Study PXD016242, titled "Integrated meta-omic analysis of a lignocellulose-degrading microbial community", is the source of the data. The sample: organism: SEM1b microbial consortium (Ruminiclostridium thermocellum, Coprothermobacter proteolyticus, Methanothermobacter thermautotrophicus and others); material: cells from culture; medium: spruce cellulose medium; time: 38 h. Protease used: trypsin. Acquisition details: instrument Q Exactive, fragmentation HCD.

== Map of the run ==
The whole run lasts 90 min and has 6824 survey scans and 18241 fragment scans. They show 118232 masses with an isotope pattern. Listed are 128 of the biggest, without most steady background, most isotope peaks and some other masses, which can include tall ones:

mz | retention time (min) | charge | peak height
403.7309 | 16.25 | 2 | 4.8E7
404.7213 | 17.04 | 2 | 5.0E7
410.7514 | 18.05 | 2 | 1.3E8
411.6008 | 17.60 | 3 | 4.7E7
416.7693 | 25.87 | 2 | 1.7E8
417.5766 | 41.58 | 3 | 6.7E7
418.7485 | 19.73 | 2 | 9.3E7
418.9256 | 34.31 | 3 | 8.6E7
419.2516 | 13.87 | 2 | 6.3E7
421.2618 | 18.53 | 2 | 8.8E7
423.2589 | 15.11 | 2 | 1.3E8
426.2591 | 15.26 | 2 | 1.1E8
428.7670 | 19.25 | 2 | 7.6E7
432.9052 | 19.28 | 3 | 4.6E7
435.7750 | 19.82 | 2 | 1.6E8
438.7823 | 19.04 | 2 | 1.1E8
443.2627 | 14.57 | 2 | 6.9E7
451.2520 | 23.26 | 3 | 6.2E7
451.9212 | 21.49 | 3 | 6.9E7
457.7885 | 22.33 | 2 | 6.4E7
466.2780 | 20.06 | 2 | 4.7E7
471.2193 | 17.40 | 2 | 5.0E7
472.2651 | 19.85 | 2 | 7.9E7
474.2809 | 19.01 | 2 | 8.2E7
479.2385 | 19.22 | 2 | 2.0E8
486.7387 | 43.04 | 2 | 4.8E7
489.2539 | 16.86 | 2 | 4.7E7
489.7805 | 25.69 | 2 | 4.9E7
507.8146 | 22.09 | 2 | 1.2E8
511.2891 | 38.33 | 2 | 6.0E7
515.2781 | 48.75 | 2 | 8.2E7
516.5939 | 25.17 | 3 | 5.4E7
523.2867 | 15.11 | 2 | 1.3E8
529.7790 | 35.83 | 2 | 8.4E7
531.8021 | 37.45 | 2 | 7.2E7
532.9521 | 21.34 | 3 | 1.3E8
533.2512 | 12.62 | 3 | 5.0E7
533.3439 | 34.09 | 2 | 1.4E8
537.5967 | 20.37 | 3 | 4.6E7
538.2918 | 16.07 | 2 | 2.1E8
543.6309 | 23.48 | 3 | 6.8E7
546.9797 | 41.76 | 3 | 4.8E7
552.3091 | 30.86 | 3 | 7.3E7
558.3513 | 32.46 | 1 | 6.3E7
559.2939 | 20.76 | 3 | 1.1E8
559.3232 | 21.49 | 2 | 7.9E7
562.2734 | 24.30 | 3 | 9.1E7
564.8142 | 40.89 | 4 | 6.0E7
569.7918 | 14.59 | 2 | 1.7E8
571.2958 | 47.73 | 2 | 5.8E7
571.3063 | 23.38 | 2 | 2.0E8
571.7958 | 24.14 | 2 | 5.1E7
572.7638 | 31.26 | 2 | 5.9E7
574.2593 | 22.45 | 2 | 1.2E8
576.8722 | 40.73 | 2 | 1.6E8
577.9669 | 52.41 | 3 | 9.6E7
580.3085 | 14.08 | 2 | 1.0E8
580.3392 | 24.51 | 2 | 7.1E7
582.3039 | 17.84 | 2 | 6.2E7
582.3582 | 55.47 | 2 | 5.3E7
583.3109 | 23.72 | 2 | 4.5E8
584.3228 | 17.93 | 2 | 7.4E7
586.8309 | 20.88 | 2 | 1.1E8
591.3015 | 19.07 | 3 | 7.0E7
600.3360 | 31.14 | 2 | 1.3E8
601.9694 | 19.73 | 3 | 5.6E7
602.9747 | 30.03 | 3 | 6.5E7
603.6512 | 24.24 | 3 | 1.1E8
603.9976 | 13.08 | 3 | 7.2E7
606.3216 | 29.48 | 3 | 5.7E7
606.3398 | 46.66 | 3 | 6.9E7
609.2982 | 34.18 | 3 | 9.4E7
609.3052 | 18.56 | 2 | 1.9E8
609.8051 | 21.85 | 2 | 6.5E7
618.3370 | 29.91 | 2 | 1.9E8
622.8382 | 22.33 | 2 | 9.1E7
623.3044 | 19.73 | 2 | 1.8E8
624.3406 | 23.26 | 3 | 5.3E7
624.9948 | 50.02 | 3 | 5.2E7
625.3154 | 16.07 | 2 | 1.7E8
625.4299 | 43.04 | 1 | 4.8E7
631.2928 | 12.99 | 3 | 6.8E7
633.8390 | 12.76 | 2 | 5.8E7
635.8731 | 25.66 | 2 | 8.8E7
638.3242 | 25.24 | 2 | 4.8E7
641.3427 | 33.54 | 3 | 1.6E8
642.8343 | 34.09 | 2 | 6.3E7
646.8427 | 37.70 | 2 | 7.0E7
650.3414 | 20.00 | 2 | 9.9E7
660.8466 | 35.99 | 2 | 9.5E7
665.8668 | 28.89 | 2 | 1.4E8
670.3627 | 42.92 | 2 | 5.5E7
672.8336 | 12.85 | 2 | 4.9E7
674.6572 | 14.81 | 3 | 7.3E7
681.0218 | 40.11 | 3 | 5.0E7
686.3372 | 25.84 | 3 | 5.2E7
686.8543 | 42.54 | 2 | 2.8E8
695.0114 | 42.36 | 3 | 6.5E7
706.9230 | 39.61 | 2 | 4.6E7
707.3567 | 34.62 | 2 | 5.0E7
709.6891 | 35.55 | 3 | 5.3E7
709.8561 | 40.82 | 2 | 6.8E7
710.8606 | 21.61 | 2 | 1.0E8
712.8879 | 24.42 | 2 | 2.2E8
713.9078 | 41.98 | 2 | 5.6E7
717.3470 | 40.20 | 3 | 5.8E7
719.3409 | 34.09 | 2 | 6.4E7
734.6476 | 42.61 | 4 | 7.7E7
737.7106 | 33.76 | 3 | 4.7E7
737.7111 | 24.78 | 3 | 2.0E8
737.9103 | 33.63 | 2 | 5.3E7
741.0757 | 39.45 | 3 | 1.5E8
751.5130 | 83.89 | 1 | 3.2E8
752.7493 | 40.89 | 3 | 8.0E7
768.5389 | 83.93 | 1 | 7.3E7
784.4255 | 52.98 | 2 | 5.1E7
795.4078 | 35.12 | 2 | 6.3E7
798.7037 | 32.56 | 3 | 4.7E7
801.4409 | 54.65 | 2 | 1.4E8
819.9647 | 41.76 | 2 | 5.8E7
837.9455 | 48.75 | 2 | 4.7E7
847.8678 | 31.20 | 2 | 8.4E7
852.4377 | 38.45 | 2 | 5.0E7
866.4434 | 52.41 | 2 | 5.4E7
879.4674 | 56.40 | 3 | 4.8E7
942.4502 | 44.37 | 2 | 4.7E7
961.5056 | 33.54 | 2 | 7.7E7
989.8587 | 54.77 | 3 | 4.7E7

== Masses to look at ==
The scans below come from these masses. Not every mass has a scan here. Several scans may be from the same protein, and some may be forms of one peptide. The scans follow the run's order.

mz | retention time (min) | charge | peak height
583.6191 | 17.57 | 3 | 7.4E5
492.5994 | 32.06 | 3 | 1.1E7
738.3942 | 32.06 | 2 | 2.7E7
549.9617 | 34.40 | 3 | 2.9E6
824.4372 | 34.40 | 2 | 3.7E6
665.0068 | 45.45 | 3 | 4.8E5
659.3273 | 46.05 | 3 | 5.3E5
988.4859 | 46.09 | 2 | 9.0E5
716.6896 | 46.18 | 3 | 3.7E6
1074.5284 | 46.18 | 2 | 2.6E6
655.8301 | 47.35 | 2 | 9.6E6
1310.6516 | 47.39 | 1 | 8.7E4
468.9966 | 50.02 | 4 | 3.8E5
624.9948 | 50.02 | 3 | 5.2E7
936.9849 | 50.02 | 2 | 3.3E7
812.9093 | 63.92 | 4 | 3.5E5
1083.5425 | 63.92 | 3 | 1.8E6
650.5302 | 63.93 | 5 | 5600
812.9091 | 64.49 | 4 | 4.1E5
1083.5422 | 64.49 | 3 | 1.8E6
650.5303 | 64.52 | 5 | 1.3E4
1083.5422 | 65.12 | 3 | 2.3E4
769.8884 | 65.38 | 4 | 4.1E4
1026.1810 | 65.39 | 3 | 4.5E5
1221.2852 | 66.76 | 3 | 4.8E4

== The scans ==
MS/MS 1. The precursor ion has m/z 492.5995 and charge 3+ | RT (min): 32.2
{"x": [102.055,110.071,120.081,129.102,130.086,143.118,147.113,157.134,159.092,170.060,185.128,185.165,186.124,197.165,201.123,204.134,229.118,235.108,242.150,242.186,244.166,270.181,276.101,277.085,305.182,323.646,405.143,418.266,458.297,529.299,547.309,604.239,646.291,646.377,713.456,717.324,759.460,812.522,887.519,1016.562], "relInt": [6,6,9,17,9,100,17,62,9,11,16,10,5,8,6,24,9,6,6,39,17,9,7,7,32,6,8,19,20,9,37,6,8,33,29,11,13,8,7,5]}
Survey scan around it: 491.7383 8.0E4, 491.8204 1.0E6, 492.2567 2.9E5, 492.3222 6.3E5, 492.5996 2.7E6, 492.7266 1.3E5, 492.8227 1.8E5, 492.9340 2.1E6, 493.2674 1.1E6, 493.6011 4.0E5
Ion assignments: 102.06 (immonium E), 129.10 (y1-H2O), 130.09 (y1-NH3), 147.11 (y1), 157.13 (a2), 185.13 (b2), 186.12 (y2-H2O), 201.12 (y4-NH3^2+), 204.13 (y2), 229.12 (int VE), 242.15 (b3), 276.10 (int GAM(+15.99)), 277.09 (int M(+15.99)E), 305.18 (y3), 405.14 (int GAM(+15.99)E), 418.27 (y4), 529.30 (y5-H2O), 547.31 (y5), 646.29 (b7), 646.38 (y6), 717.32 (b8), 759.46 (y7), 887.52 (y9), 1016.56 (y10)
Candidate: AIGAM(+15.99)EGALVELTGK [99%]

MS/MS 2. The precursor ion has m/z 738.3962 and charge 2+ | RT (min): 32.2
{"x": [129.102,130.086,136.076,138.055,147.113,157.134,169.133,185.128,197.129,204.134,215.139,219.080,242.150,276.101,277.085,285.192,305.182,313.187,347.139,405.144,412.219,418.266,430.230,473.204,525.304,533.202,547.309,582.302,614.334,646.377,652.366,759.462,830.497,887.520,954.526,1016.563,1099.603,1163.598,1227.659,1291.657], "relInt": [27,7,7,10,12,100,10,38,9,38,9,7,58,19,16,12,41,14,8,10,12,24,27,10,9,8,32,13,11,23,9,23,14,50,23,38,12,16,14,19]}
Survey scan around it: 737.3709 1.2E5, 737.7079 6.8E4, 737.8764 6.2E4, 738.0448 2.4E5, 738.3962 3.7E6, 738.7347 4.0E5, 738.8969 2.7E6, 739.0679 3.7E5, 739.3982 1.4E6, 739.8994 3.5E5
The same neutral mass as scan 1, at another charge and at about the same time. Recurring here: that scan's y2, y3, y4, y5, y6, y7, y9 and y10.
Ion assignments: 129.10 (y1-H2O), 130.09 (y1-NH3), 147.11 (y1), 157.13 (a2), 185.13 (b2), 197.13 (int LT-H2O), 204.13 (y2), 215.14 (int LT), 219.08 (int AM(+15.99)), 242.15 (b3), 276.10 (int GAM(+15.99)), 277.09 (int M(+15.99)E), 285.19 (a4), 305.18 (y3), 313.19 (b4), 405.14 (int GAM(+15.99)E), 418.27 (y4), 547.31 (y5), 582.30 (y11^2+), 646.38 (y6), 759.46 (y7), 830.50 (y8), 887.52 (y9), 1016.56 (y10), 1099.60 (y11-CH4SO), 1163.60 (y11), 1227.66 (y13-CH4SO), 1291.66 (y13)
Candidate: AIGAM(+15.99)EGALVELTGK [99%]

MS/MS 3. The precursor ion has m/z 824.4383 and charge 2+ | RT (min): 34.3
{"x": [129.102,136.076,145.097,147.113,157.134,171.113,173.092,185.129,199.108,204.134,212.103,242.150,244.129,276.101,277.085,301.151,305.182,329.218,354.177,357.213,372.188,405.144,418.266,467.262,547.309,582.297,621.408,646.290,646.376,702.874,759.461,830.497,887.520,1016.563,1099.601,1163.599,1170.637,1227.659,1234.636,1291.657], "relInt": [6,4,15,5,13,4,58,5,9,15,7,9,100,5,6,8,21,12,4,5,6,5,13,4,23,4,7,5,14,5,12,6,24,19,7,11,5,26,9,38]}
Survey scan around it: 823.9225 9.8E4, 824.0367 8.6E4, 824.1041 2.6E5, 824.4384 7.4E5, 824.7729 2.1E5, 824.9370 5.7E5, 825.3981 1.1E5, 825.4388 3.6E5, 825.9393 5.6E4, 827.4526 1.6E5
Compared with scan 2, this peptide measures about 172.08 Da heavier. Recurring here: that scan's y6, y7, y8, y9, y10, y11, y11^2+ and y13. Moved by the same mass: scan 2's b2 to 357.21 (b4 here).
Ion assignments: 129.10 (y1-H2O), 145.10 (a2), 147.11 (y1), 157.13 (int AI-CO), 171.11 (int IG), 173.09 (b2), 185.13 (int AI), 204.13 (y2), 242.15 (int AIG), 244.13 (b3), 276.10 (int GAM(+15.99)), 277.09 (int M(+15.99)E), 305.18 (y3), 329.22 (a4), 357.21 (b4), 405.14 (int GAM(+15.99)E), 418.27 (y4), 467.26 (b6-H2O), 547.31 (y5), 582.30 (y11^2+), 646.38 (y6), 702.87 (y14^2+), 759.46 (y7), 830.50 (y8), 887.52 (y9), 1016.56 (y10), 1099.60 (y11-CH4SO), 1163.60 (y11), 1170.64 (y12-CH4SO), 1227.66 (y13-CH4SO), 1234.64 (y12), 1291.66 (y13)
Candidate: TAAIGAM(+15.99)EGALVELTGK [99%]

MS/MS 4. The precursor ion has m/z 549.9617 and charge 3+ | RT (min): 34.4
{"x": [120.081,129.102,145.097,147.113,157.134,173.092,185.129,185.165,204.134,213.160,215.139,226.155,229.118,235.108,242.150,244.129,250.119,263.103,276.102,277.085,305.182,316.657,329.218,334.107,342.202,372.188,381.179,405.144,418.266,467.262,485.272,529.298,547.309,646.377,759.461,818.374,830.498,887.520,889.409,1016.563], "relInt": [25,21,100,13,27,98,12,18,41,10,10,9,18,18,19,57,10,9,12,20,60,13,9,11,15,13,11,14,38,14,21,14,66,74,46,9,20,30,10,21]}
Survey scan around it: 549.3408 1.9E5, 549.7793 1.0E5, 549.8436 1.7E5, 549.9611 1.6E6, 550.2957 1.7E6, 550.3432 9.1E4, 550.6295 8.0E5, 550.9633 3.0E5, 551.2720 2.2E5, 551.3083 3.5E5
The same neutral mass as scan 3, at another charge and at about the same time. Shared peaks include scan 3's y3, y4, y5, y6, y7, y8, y9 and y10.
Ion assignments: 129.10 (y1-H2O), 145.10 (a2), 147.11 (y1), 157.13 (int AI-CO), 173.09 (b2), 185.13 (int AI), 185.17 (int LV-CO), 204.13 (y2), 213.16 (int LV), 215.14 (int LT), 229.12 (int VE), 242.15 (int AIG), 244.13 (b3), 276.10 (int GAM(+15.99)), 277.09 (int M(+15.99)E), 305.18 (y3), 334.11 (int M(+15.99)EG), 342.20 (int LVE), 405.14 (int GAM(+15.99)E), 418.27 (y4), 467.26 (b6-H2O), 485.27 (b6), 529.30 (y5-H2O), 547.31 (y5), 646.38 (y6), 759.46 (y7), 818.37 (b9), 830.50 (y8), 887.52 (y9), 889.41 (b10), 1016.56 (y10)
Candidate: TAAIGAM(+15.99)EGALVELTGK [99%]

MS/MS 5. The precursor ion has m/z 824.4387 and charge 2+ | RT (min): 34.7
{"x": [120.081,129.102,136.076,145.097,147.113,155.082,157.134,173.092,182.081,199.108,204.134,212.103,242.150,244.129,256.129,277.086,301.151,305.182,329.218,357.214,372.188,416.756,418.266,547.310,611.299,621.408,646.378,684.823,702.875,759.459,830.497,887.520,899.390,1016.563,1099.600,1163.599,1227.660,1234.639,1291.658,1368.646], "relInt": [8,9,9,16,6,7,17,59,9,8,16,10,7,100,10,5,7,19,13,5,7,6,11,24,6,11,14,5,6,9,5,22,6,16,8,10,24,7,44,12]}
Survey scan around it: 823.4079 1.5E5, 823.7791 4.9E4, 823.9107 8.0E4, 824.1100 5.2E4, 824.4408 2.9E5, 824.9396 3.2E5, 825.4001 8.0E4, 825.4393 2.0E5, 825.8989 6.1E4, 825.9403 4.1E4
The same neutral mass as scan 4, in a different charge state and at about the same time. Recurring here: that scan's y3, y4, y5, y6, y7, y8, y9 and y10.
Ion assignments: 129.10 (y1-H2O), 145.10 (a2), 147.11 (y1), 155.08 (b2-H2O), 173.09 (b2), 204.13 (y2), 242.15 (int AIG), 244.13 (b3), 277.09 (int M(+15.99)E), 305.18 (y3), 329.22 (a4), 357.21 (b4), 418.27 (y4), 547.31 (y5), 646.38 (y6), 702.88 (y14^2+), 759.46 (y7), 830.50 (y8), 887.52 (y9), 1016.56 (y10), 1099.60 (y11-CH4SO), 1163.60 (y11), 1227.66 (y13-CH4SO), 1234.64 (y12), 1291.66 (y13)
Candidate: TAAIGAM(+15.99)EGALVELTGK [99%]

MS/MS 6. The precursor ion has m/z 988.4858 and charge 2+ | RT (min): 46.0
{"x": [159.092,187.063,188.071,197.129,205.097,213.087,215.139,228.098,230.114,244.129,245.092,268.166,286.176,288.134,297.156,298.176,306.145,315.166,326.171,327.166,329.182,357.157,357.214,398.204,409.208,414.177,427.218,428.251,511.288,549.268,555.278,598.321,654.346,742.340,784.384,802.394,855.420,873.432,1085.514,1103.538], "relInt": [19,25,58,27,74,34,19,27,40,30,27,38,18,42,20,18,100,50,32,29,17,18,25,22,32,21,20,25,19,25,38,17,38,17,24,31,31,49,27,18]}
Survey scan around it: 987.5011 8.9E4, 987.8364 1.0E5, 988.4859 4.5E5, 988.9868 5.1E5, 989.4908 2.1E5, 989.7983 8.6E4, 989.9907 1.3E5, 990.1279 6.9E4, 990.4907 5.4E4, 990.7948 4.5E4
Ion assignments: 159.09 (immonium W), 197.13 (b2-H2O), 205.10 (y1), 213.09 (int PD), 215.14 (b2), 230.11 (int TQ), 244.13 (int TAA), 268.17 (b3-H2O), 286.18 (b3), 288.13 (y2-H2O), 306.15 (y2), 315.17 (int TAAA), 326.17 (int PDI), 329.18 (int TQV), 357.21 (b4), 427.22 (int PDIT), 428.25 (b5), 511.29 (b6-H2O), 549.27 (y5), 555.28 (int PDITQ), 598.32 (b7-H2O), 654.35 (int PDITQV), 784.38 (b9-H2O), 802.39 (b9), 855.42 (b10-H2O), 873.43 (b10), 1085.51 (b12), 1103.54 (y10)
Candidate: ITAAATSGEAPDITQVGSTW [99%]

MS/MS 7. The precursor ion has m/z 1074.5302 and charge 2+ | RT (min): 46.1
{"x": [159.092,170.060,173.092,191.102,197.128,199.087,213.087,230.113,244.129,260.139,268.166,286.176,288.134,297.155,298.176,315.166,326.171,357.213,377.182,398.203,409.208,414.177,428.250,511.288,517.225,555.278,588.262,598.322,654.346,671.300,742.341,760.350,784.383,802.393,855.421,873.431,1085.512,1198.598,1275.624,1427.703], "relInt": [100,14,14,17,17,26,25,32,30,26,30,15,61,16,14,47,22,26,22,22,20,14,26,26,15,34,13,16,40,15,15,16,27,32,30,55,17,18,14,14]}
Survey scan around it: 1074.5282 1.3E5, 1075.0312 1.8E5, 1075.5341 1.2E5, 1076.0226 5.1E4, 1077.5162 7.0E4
Compared with scan 6, the neutral mass is about 172.09 Da heavier. Recurring here: that scan's b3, b4, b5, b9, b10 and b12. Shifted by that mass: scan 6's y1 to 377.18 (y3 here), y10 to 1275.62 (y12 here).
Ion assignments: 159.09 (immonium W), 173.09 (y2-H2O), 191.10 (y2), 197.13 (b2-H2O), 213.09 (int PD), 230.11 (int TQ), 244.13 (int TAA), 260.14 (int TW-CO), 268.17 (b3-H2O), 286.18 (b3), 288.13 (int TW), 315.17 (int TAAA), 326.17 (int PDI), 357.21 (b4), 377.18 (y3), 428.25 (b5), 511.29 (b6-H2O), 555.28 (int PDITQ), 598.32 (b7-H2O), 654.35 (int PDITQV), 784.38 (b9-H2O), 802.39 (b9), 855.42 (b10-H2O), 873.43 (b10), 1085.51 (b12), 1198.60 (b13), 1275.62 (y12), 1427.70 (b15)
Candidate: ITAAATSGEAPDITQVGSTWTA [90%]

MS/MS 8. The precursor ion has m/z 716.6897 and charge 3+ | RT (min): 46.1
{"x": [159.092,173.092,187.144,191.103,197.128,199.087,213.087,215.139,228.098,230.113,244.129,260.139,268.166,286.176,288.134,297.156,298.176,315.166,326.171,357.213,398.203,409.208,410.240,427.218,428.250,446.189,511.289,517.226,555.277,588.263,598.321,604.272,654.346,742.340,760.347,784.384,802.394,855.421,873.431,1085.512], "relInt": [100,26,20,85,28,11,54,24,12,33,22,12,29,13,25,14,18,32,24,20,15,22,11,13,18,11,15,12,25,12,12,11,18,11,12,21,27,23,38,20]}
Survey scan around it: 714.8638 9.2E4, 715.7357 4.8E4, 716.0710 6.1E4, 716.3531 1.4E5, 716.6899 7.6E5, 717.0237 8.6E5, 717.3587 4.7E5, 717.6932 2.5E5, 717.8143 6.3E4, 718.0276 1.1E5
The same neutral mass as scan 7, at another charge and at about the same time. Shared peaks include that scan's b3, b4, b5, b9, b10, b12 and y2.
Ion assignments: 159.09 (immonium W), 173.09 (y2-H2O), 187.14 (a2), 191.10 (y2), 197.13 (b2-H2O), 213.09 (int PD), 215.14 (b2), 230.11 (int TQ), 244.13 (int TAA), 260.14 (int TW-CO), 268.17 (b3-H2O), 286.18 (b3), 288.13 (int TW), 315.17 (int TAAA), 326.17 (int PDI), 357.21 (b4), 410.24 (b5-H2O), 427.22 (int PDIT), 428.25 (b5), 511.29 (b6-H2O), 555.28 (int PDITQ), 598.32 (b7-H2O), 604.27 (y6-H2O), 654.35 (int PDITQV), 784.38 (b9-H2O), 802.39 (b9), 855.42 (b10-H2O), 873.43 (b10), 1085.51 (b12)
Candidate: ITAAATSGEAPDITQVGSTWTA [90%]

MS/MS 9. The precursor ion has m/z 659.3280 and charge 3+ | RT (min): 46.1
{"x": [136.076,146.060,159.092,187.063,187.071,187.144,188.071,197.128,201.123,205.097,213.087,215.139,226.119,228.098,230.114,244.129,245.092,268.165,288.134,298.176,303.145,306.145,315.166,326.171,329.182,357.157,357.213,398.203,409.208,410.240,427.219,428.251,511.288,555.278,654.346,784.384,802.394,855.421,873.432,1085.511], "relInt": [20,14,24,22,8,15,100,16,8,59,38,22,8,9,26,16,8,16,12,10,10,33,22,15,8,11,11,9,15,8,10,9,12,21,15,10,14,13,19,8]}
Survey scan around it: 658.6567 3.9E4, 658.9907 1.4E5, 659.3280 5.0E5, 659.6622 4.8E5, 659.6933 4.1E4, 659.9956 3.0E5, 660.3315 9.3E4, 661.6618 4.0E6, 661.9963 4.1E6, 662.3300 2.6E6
The same neutral mass as scan 6, in a different charge state and at about the same time. Recurring here: scan 6's b2, b4, b5, b9, b10, b12, y1 and y2.
Ion assignments: 159.09 (immonium W), 187.07 (int GE), 187.14 (a2), 197.13 (b2-H2O), 205.10 (y1), 213.09 (int PD), 215.14 (b2), 226.12 (int TAA-H2O), 230.11 (int TQ), 244.13 (int TAA), 268.17 (b3-H2O), 288.13 (y2-H2O), 306.15 (y2), 315.17 (int TAAA), 326.17 (int PDI), 329.18 (int TQV), 357.21 (b4), 410.24 (b5-H2O), 427.22 (int PDIT), 428.25 (b5), 511.29 (b6-H2O), 555.28 (int PDITQ), 654.35 (int PDITQV), 784.38 (b9-H2O), 802.39 (b9), 855.42 (b10-H2O), 873.43 (b10), 1085.51 (b12)
Candidate: ITAAATSGEAPDITQVGSTW [90%]

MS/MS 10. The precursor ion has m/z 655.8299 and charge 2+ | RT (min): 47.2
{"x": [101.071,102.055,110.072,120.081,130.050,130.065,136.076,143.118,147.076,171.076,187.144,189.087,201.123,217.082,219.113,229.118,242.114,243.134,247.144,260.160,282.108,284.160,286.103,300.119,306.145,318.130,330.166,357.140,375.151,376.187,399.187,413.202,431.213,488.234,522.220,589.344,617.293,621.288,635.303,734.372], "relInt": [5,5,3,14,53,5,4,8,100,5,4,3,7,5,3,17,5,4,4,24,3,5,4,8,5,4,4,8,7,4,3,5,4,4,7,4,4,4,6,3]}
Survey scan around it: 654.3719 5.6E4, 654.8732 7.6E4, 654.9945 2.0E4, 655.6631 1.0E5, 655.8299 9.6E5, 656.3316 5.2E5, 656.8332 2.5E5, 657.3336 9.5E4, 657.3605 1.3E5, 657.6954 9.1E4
Ion assignments: 101.07 (immonium Q), 102.06 (immonium E), 120.08 (immonium F), 130.05 (y1-NH3), 147.08 (y1), 171.08 (int TS-H2O), 189.09 (int TS), 201.12 (a2), 217.08 (int DT), 219.11 (int AF), 229.12 (b2), 243.13 (y2-NH3), 247.14 (int FV), 260.16 (y2), 300.12 (int EST-H2O), 306.15 (int SAF), 318.13 (int EST), 330.17 (b3), 375.15 (int DTSA), 376.19 (int FVE), 399.19 (b4-H2O), 431.21 (y4-NH3), 488.23 (b5), 617.29 (b6-H2O), 635.30 (b6), 734.37 (b7)
Candidate: IDTSAFVESTLQ [99%]

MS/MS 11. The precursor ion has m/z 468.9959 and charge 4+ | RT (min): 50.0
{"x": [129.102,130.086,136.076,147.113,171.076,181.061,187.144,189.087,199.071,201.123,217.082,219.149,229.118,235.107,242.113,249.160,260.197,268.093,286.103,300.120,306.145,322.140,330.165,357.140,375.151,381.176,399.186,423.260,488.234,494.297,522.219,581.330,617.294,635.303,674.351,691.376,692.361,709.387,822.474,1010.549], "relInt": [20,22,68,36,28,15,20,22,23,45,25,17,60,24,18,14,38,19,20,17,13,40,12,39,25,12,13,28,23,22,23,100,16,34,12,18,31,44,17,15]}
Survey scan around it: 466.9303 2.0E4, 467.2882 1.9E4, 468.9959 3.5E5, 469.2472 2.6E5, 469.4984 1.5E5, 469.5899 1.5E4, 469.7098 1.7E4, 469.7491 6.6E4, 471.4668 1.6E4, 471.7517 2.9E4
Against scan 10, this peptide measures about 562.31 Da heavier. Recurring here: scan 10's b2, b3, b5 and b6. Moved by the same mass: that scan's y1 to 709.39 (y6 here), y2 to 822.47 (y7 here).
Ion assignments: 129.10 (y1-H2O), 130.09 (y1-NH3), 136.08 (immonium Y), 147.11 (y1), 171.08 (int TS-H2O), 189.09 (int TS), 199.07 (int DT-H2O), 201.12 (a2), 217.08 (int DT), 229.12 (b2), 235.11 (int AY), 260.20 (y2), 306.15 (int SAF), 322.14 (int SAY), 330.17 (b3), 375.15 (int DTSA), 399.19 (b4-H2O), 423.26 (y3), 488.23 (b5), 494.30 (y4), 581.33 (y5), 617.29 (b6-H2O), 635.30 (b6), 691.38 (y6-H2O), 692.36 (y6-NH3), 709.39 (y6), 822.47 (y7), 1010.55 (y9)
Candidate: IDTSAFVESTLQSAYIK [99%]

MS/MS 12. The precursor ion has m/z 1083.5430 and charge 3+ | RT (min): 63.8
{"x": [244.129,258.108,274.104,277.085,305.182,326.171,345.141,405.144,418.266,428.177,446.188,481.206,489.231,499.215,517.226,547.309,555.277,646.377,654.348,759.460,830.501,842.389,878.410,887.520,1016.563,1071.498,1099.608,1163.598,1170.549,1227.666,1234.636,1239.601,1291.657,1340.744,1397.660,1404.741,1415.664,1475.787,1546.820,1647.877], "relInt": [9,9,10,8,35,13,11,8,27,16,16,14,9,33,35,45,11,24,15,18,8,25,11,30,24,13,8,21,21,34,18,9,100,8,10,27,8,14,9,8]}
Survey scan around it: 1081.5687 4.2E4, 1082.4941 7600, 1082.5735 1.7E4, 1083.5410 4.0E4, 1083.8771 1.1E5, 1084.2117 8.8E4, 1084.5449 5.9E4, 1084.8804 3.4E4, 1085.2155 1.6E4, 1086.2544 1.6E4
Relative to scan 4, the neutral mass is about 1600.74 Da heavier. Shared peaks include that scan's y3, y4, y5, y6, y7, y8, y9 and y10.
Ion assignments: 244.13 (int VGS), 258.11 (int GEA), 274.10 (int SGE), 277.09 (int M(+15.99)E), 305.18 (y3), 326.17 (int PDI), 345.14 (int SGEA), 405.14 (int GAM(+15.99)E), 418.27 (y4), 428.18 (b5-H2O), 446.19 (b5), 489.23 (a6), 499.22 (b6-H2O), 517.23 (b6), 547.31 (y5), 555.28 (int PDITQ), 646.38 (y6), 654.35 (int PDITQV), 759.46 (y7), 830.50 (y8), 842.39 (b9), 887.52 (y9), 1016.56 (y10), 1071.50 (b11), 1163.60 (y11), 1227.67 (y13-CH4SO), 1234.64 (y12), 1291.66 (y13), 1340.74 (y14-CH4SO), 1397.66 (b15-H2O), 1404.74 (y14), 1415.66 (b15), 1475.79 (y15), 1546.82 (y16), 1647.88 (y17)
Candidate: ATSGEAPDITQVGSTWTAAIGAM(+15.99)EGALVELTGK [99%]

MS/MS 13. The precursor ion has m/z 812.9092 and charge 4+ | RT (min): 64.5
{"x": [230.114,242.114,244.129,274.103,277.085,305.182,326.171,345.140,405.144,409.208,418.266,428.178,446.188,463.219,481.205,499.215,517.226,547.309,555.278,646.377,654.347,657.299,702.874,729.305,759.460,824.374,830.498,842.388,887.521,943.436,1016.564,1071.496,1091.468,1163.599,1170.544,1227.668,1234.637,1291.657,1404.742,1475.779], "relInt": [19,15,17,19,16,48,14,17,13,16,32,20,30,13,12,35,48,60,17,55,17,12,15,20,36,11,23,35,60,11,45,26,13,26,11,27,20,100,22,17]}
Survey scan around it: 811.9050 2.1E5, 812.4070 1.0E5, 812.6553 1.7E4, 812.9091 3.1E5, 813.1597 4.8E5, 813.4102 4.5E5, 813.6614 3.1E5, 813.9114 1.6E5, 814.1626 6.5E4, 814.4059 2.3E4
The same neutral mass as scan 12, in a different charge state. The peaks in common include scan 12's y8, y9, y10, y11, y12, y13, y14 and y15.
Ion assignments: 230.11 (int TQ), 242.11 (b3-H2O), 244.13 (int VGS), 274.10 (int SGE), 277.09 (int M(+15.99)E), 305.18 (y3), 326.17 (int PDI), 345.14 (int SGEA), 405.14 (int GAM(+15.99)E), 418.27 (y4), 428.18 (b5-H2O), 446.19 (b5), 499.22 (b6-H2O), 517.23 (b6), 547.31 (y5), 555.28 (int PDITQ), 646.38 (y6), 654.35 (int PDITQV), 702.87 (y14^2+), 729.31 (b8), 759.46 (y7), 824.37 (b9-H2O), 830.50 (y8), 842.39 (b9), 887.52 (y9), 943.44 (b10), 1016.56 (y10), 1071.50 (b11), 1163.60 (y11), 1234.64 (y12), 1291.66 (y13), 1404.74 (y14), 1475.78 (y15)
Candidate: ATSGEAPDITQVGSTWTAAIGAM(+15.99)EGALVELTGK [99%]

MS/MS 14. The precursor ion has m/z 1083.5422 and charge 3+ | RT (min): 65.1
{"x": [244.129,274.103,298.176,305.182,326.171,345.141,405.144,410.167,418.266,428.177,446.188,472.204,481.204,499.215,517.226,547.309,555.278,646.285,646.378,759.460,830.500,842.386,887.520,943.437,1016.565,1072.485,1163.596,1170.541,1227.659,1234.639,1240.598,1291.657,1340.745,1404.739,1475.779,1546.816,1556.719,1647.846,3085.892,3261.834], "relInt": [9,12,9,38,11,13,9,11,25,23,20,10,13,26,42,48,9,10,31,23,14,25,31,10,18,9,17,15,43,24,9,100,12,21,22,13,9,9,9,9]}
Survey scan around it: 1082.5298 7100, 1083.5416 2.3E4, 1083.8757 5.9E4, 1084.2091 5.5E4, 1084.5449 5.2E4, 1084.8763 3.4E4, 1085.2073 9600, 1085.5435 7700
Same precursor as scan 12. Recurring here: scan 12's y9, y10, y11, y12, y13, y14, y15 and y16.
Ion assignments: 244.13 (int VGS), 274.10 (int SGE), 305.18 (y3), 326.17 (int PDI), 345.14 (int SGEA), 405.14 (int GAM(+15.99)E), 418.27 (y4), 428.18 (b5-H2O), 446.19 (b5), 499.22 (b6-H2O), 517.23 (b6), 547.31 (y5), 555.28 (int PDITQ), 646.38 (y6), 759.46 (y7), 830.50 (y8), 842.39 (b9), 887.52 (y9), 943.44 (b10), 1016.57 (y10), 1163.60 (y11), 1227.66 (y13-CH4SO), 1234.64 (y12), 1291.66 (y13), 1340.75 (y14-CH4SO), 1404.74 (y14), 1475.78 (y15), 1546.82 (y16)
Candidate: ATSGEAPDITQVGSTWTAAIGAM(+15.99)EGALVELTGK [99%]

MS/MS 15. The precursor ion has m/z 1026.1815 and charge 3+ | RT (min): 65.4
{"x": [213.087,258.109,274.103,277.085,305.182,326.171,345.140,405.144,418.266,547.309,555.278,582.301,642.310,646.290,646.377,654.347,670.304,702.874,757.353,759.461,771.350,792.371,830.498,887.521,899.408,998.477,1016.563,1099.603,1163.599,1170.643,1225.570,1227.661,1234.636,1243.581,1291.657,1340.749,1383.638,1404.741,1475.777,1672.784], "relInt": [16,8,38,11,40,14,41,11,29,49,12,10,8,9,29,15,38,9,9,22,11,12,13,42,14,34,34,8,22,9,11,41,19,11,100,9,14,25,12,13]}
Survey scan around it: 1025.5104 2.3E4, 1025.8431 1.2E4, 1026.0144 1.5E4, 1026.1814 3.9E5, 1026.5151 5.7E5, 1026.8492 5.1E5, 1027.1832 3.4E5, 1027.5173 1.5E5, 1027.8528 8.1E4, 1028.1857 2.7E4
Against scan 14, this peptide measures about 172.08 Da lighter. Shared peaks include scan 14's y8, y9, y10, y11, y12, y13, y14 and y15. Moved by the same mass: that scan's b5 to 274.10 (b3 here), b6 to 345.14 (b4 here), b9 to 670.30 (b7 here), b10 to 771.35 (b8 here).
Ion assignments: 213.09 (int PD), 258.11 (int GEA), 274.10 (b3), 277.09 (int M(+15.99)E), 305.18 (y3), 326.17 (int PDI), 345.14 (b4), 405.14 (int GAM(+15.99)E), 418.27 (y4), 547.31 (y5), 555.28 (int PDITQ), 582.30 (y11^2+), 642.31 (a7), 646.38 (y6), 654.35 (int PDITQV), 670.30 (b7), 702.87 (y14^2+), 759.46 (y7), 771.35 (b8), 830.50 (y8), 887.52 (y9), 899.41 (b9), 998.48 (b10), 1016.56 (y10), 1099.60 (y11-CH4SO), 1163.60 (y11), 1170.64 (y12-CH4SO), 1225.57 (b13-H2O), 1227.66 (y13-CH4SO), 1234.64 (y12), 1243.58 (b13), 1291.66 (y13), 1340.75 (y14-CH4SO), 1404.74 (y14), 1475.78 (y15), 1672.78 (b17)
Candidate: SGEAPDITQVGSTWTAAIGAM(+15.99)EGALVELTGK [99%]

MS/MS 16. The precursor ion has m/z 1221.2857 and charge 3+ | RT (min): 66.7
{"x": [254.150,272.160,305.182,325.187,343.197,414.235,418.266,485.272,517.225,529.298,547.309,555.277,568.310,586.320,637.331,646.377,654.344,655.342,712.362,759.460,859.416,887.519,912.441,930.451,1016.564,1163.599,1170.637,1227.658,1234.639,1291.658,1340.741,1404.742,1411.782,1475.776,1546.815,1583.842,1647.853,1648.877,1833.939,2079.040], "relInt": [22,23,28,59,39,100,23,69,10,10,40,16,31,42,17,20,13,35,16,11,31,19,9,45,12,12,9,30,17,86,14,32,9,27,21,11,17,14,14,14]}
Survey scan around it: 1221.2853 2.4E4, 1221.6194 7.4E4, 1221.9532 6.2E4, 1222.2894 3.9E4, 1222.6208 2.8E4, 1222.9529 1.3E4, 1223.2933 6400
Against scan 13, the neutral mass is about 413.23 Da heavier. The peaks in common include that scan's y7, y9, y10, y11, y12, y13, y14 and y15. Shifted by that mass: scan 13's b5 to 859.42 (b9 here), b6 to 930.45 (b10 here).
Ion assignments: 254.15 (b2-H2O), 272.16 (b2), 305.18 (y3), 325.19 (b3-H2O), 343.20 (b3), 414.24 (b4), 418.27 (y4), 485.27 (b5), 529.30 (y5-H2O), 547.31 (y5), 555.28 (int PDITQ), 568.31 (b6-H2O), 586.32 (b6), 637.33 (y13-H2O^2+), 646.38 (y6), 654.34 (int PDITQV), 655.34 (b7-H2O), 712.36 (b8-H2O), 759.46 (y7), 859.42 (b9), 887.52 (y9), 912.44 (b10-H2O), 930.45 (b10), 1016.56 (y10), 1163.60 (y11), 1170.64 (y12-CH4SO), 1227.66 (y13-CH4SO), 1234.64 (y12), 1291.66 (y13), 1340.74 (y14-CH4SO), 1404.74 (y14), 1411.78 (y15-CH4SO), 1475.78 (y15), 1546.82 (y16), 1647.85 (y17), 1833.94 (y18), 2079.04 (y21)
Candidate: (+57.02)-ITAAATSGEAPDITQVGSTWTAAIGAM(+15.99)EGALVELTGK [75%]

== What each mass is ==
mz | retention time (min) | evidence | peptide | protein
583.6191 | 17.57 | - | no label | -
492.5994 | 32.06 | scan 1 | AIGAM(+15.99)EGALVELTGK | Extracellular solute-binding protein family 1 (A3DE73)
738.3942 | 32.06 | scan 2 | AIGAM(+15.99)EGALVELTGK | Extracellular solute-binding protein family 1 (A3DE73)
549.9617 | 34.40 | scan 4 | TAAIGAM(+15.99)EGALVELTGK | Extracellular solute-binding protein family 1 (A3DE73)
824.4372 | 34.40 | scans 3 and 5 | TAAIGAM(+15.99)EGALVELTGK | Extracellular solute-binding protein family 1 (A3DE73)
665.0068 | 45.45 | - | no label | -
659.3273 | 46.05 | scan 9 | ITAAATSGEAPDITQVGSTW | Extracellular solute-binding protein family 1 (A3DE73)
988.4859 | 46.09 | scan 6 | ITAAATSGEAPDITQVGSTW | Extracellular solute-binding protein family 1 (A3DE73)
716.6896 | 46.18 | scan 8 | ITAAATSGEAPDITQVGSTWTA | Extracellular solute-binding protein family 1 (A3DE73)
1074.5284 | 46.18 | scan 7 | ITAAATSGEAPDITQVGSTWTA | Extracellular solute-binding protein family 1 (A3DE73)
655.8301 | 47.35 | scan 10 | IDTSAFVESTLQ | Extracellular solute-binding protein family 1 (A3DE73)
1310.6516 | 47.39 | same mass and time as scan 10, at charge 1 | IDTSAFVESTLQ | Extracellular solute-binding protein family 1 (A3DE73)
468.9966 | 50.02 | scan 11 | IDTSAFVESTLQSAYIK | Extracellular solute-binding protein family 1 (A3DE73)
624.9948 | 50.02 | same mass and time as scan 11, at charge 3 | IDTSAFVESTLQSAYIK | Extracellular solute-binding protein family 1 (A3DE73)
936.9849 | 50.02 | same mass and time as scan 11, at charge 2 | IDTSAFVESTLQSAYIK | Extracellular solute-binding protein family 1 (A3DE73)
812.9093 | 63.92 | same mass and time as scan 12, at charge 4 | ATSGEAPDITQVGSTWTAAIGAM(+15.99)EGALVELTGK | Extracellular solute-binding protein family 1 (A3DE73)
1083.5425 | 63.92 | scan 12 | ATSGEAPDITQVGSTWTAAIGAM(+15.99)EGALVELTGK | Extracellular solute-binding protein family 1 (A3DE73)
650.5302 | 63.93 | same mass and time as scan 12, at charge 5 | ATSGEAPDITQVGSTWTAAIGAM(+15.99)EGALVELTGK | Extracellular solute-binding protein family 1 (A3DE73)
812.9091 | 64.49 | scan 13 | ATSGEAPDITQVGSTWTAAIGAM(+15.99)EGALVELTGK | Extracellular solute-binding protein family 1 (A3DE73)
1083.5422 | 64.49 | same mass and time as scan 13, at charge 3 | ATSGEAPDITQVGSTWTAAIGAM(+15.99)EGALVELTGK | Extracellular solute-binding protein family 1 (A3DE73)
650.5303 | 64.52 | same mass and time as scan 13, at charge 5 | ATSGEAPDITQVGSTWTAAIGAM(+15.99)EGALVELTGK | Extracellular solute-binding protein family 1 (A3DE73)
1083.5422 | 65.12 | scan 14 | ATSGEAPDITQVGSTWTAAIGAM(+15.99)EGALVELTGK | Extracellular solute-binding protein family 1 (A3DE73)
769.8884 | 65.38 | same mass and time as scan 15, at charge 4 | SGEAPDITQVGSTWTAAIGAM(+15.99)EGALVELTGK | Extracellular solute-binding protein family 1 (A3DE73)
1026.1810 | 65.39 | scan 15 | SGEAPDITQVGSTWTAAIGAM(+15.99)EGALVELTGK | Extracellular solute-binding protein family 1 (A3DE73)
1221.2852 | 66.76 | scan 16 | (+57.02)-ITAAATSGEAPDITQVGSTWTAAIGAM(+15.99)EGALVELTGK (uncertain) | Extracellular solute-binding protein family 1 (A3DE73), if the peptide is right

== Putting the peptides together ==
- Scans 1, 2, 3, 4, 5, 6, 7, 8, 9, 10, 11, 12, 13, 14 and 15: 8 peptides of Extracellular solute-binding protein family 1 (Cthe_1020, A3DE73, Acetivibrio thermocellus). These scans cover residues 97-150 of its 459 residues. Scan 16 may belong here too.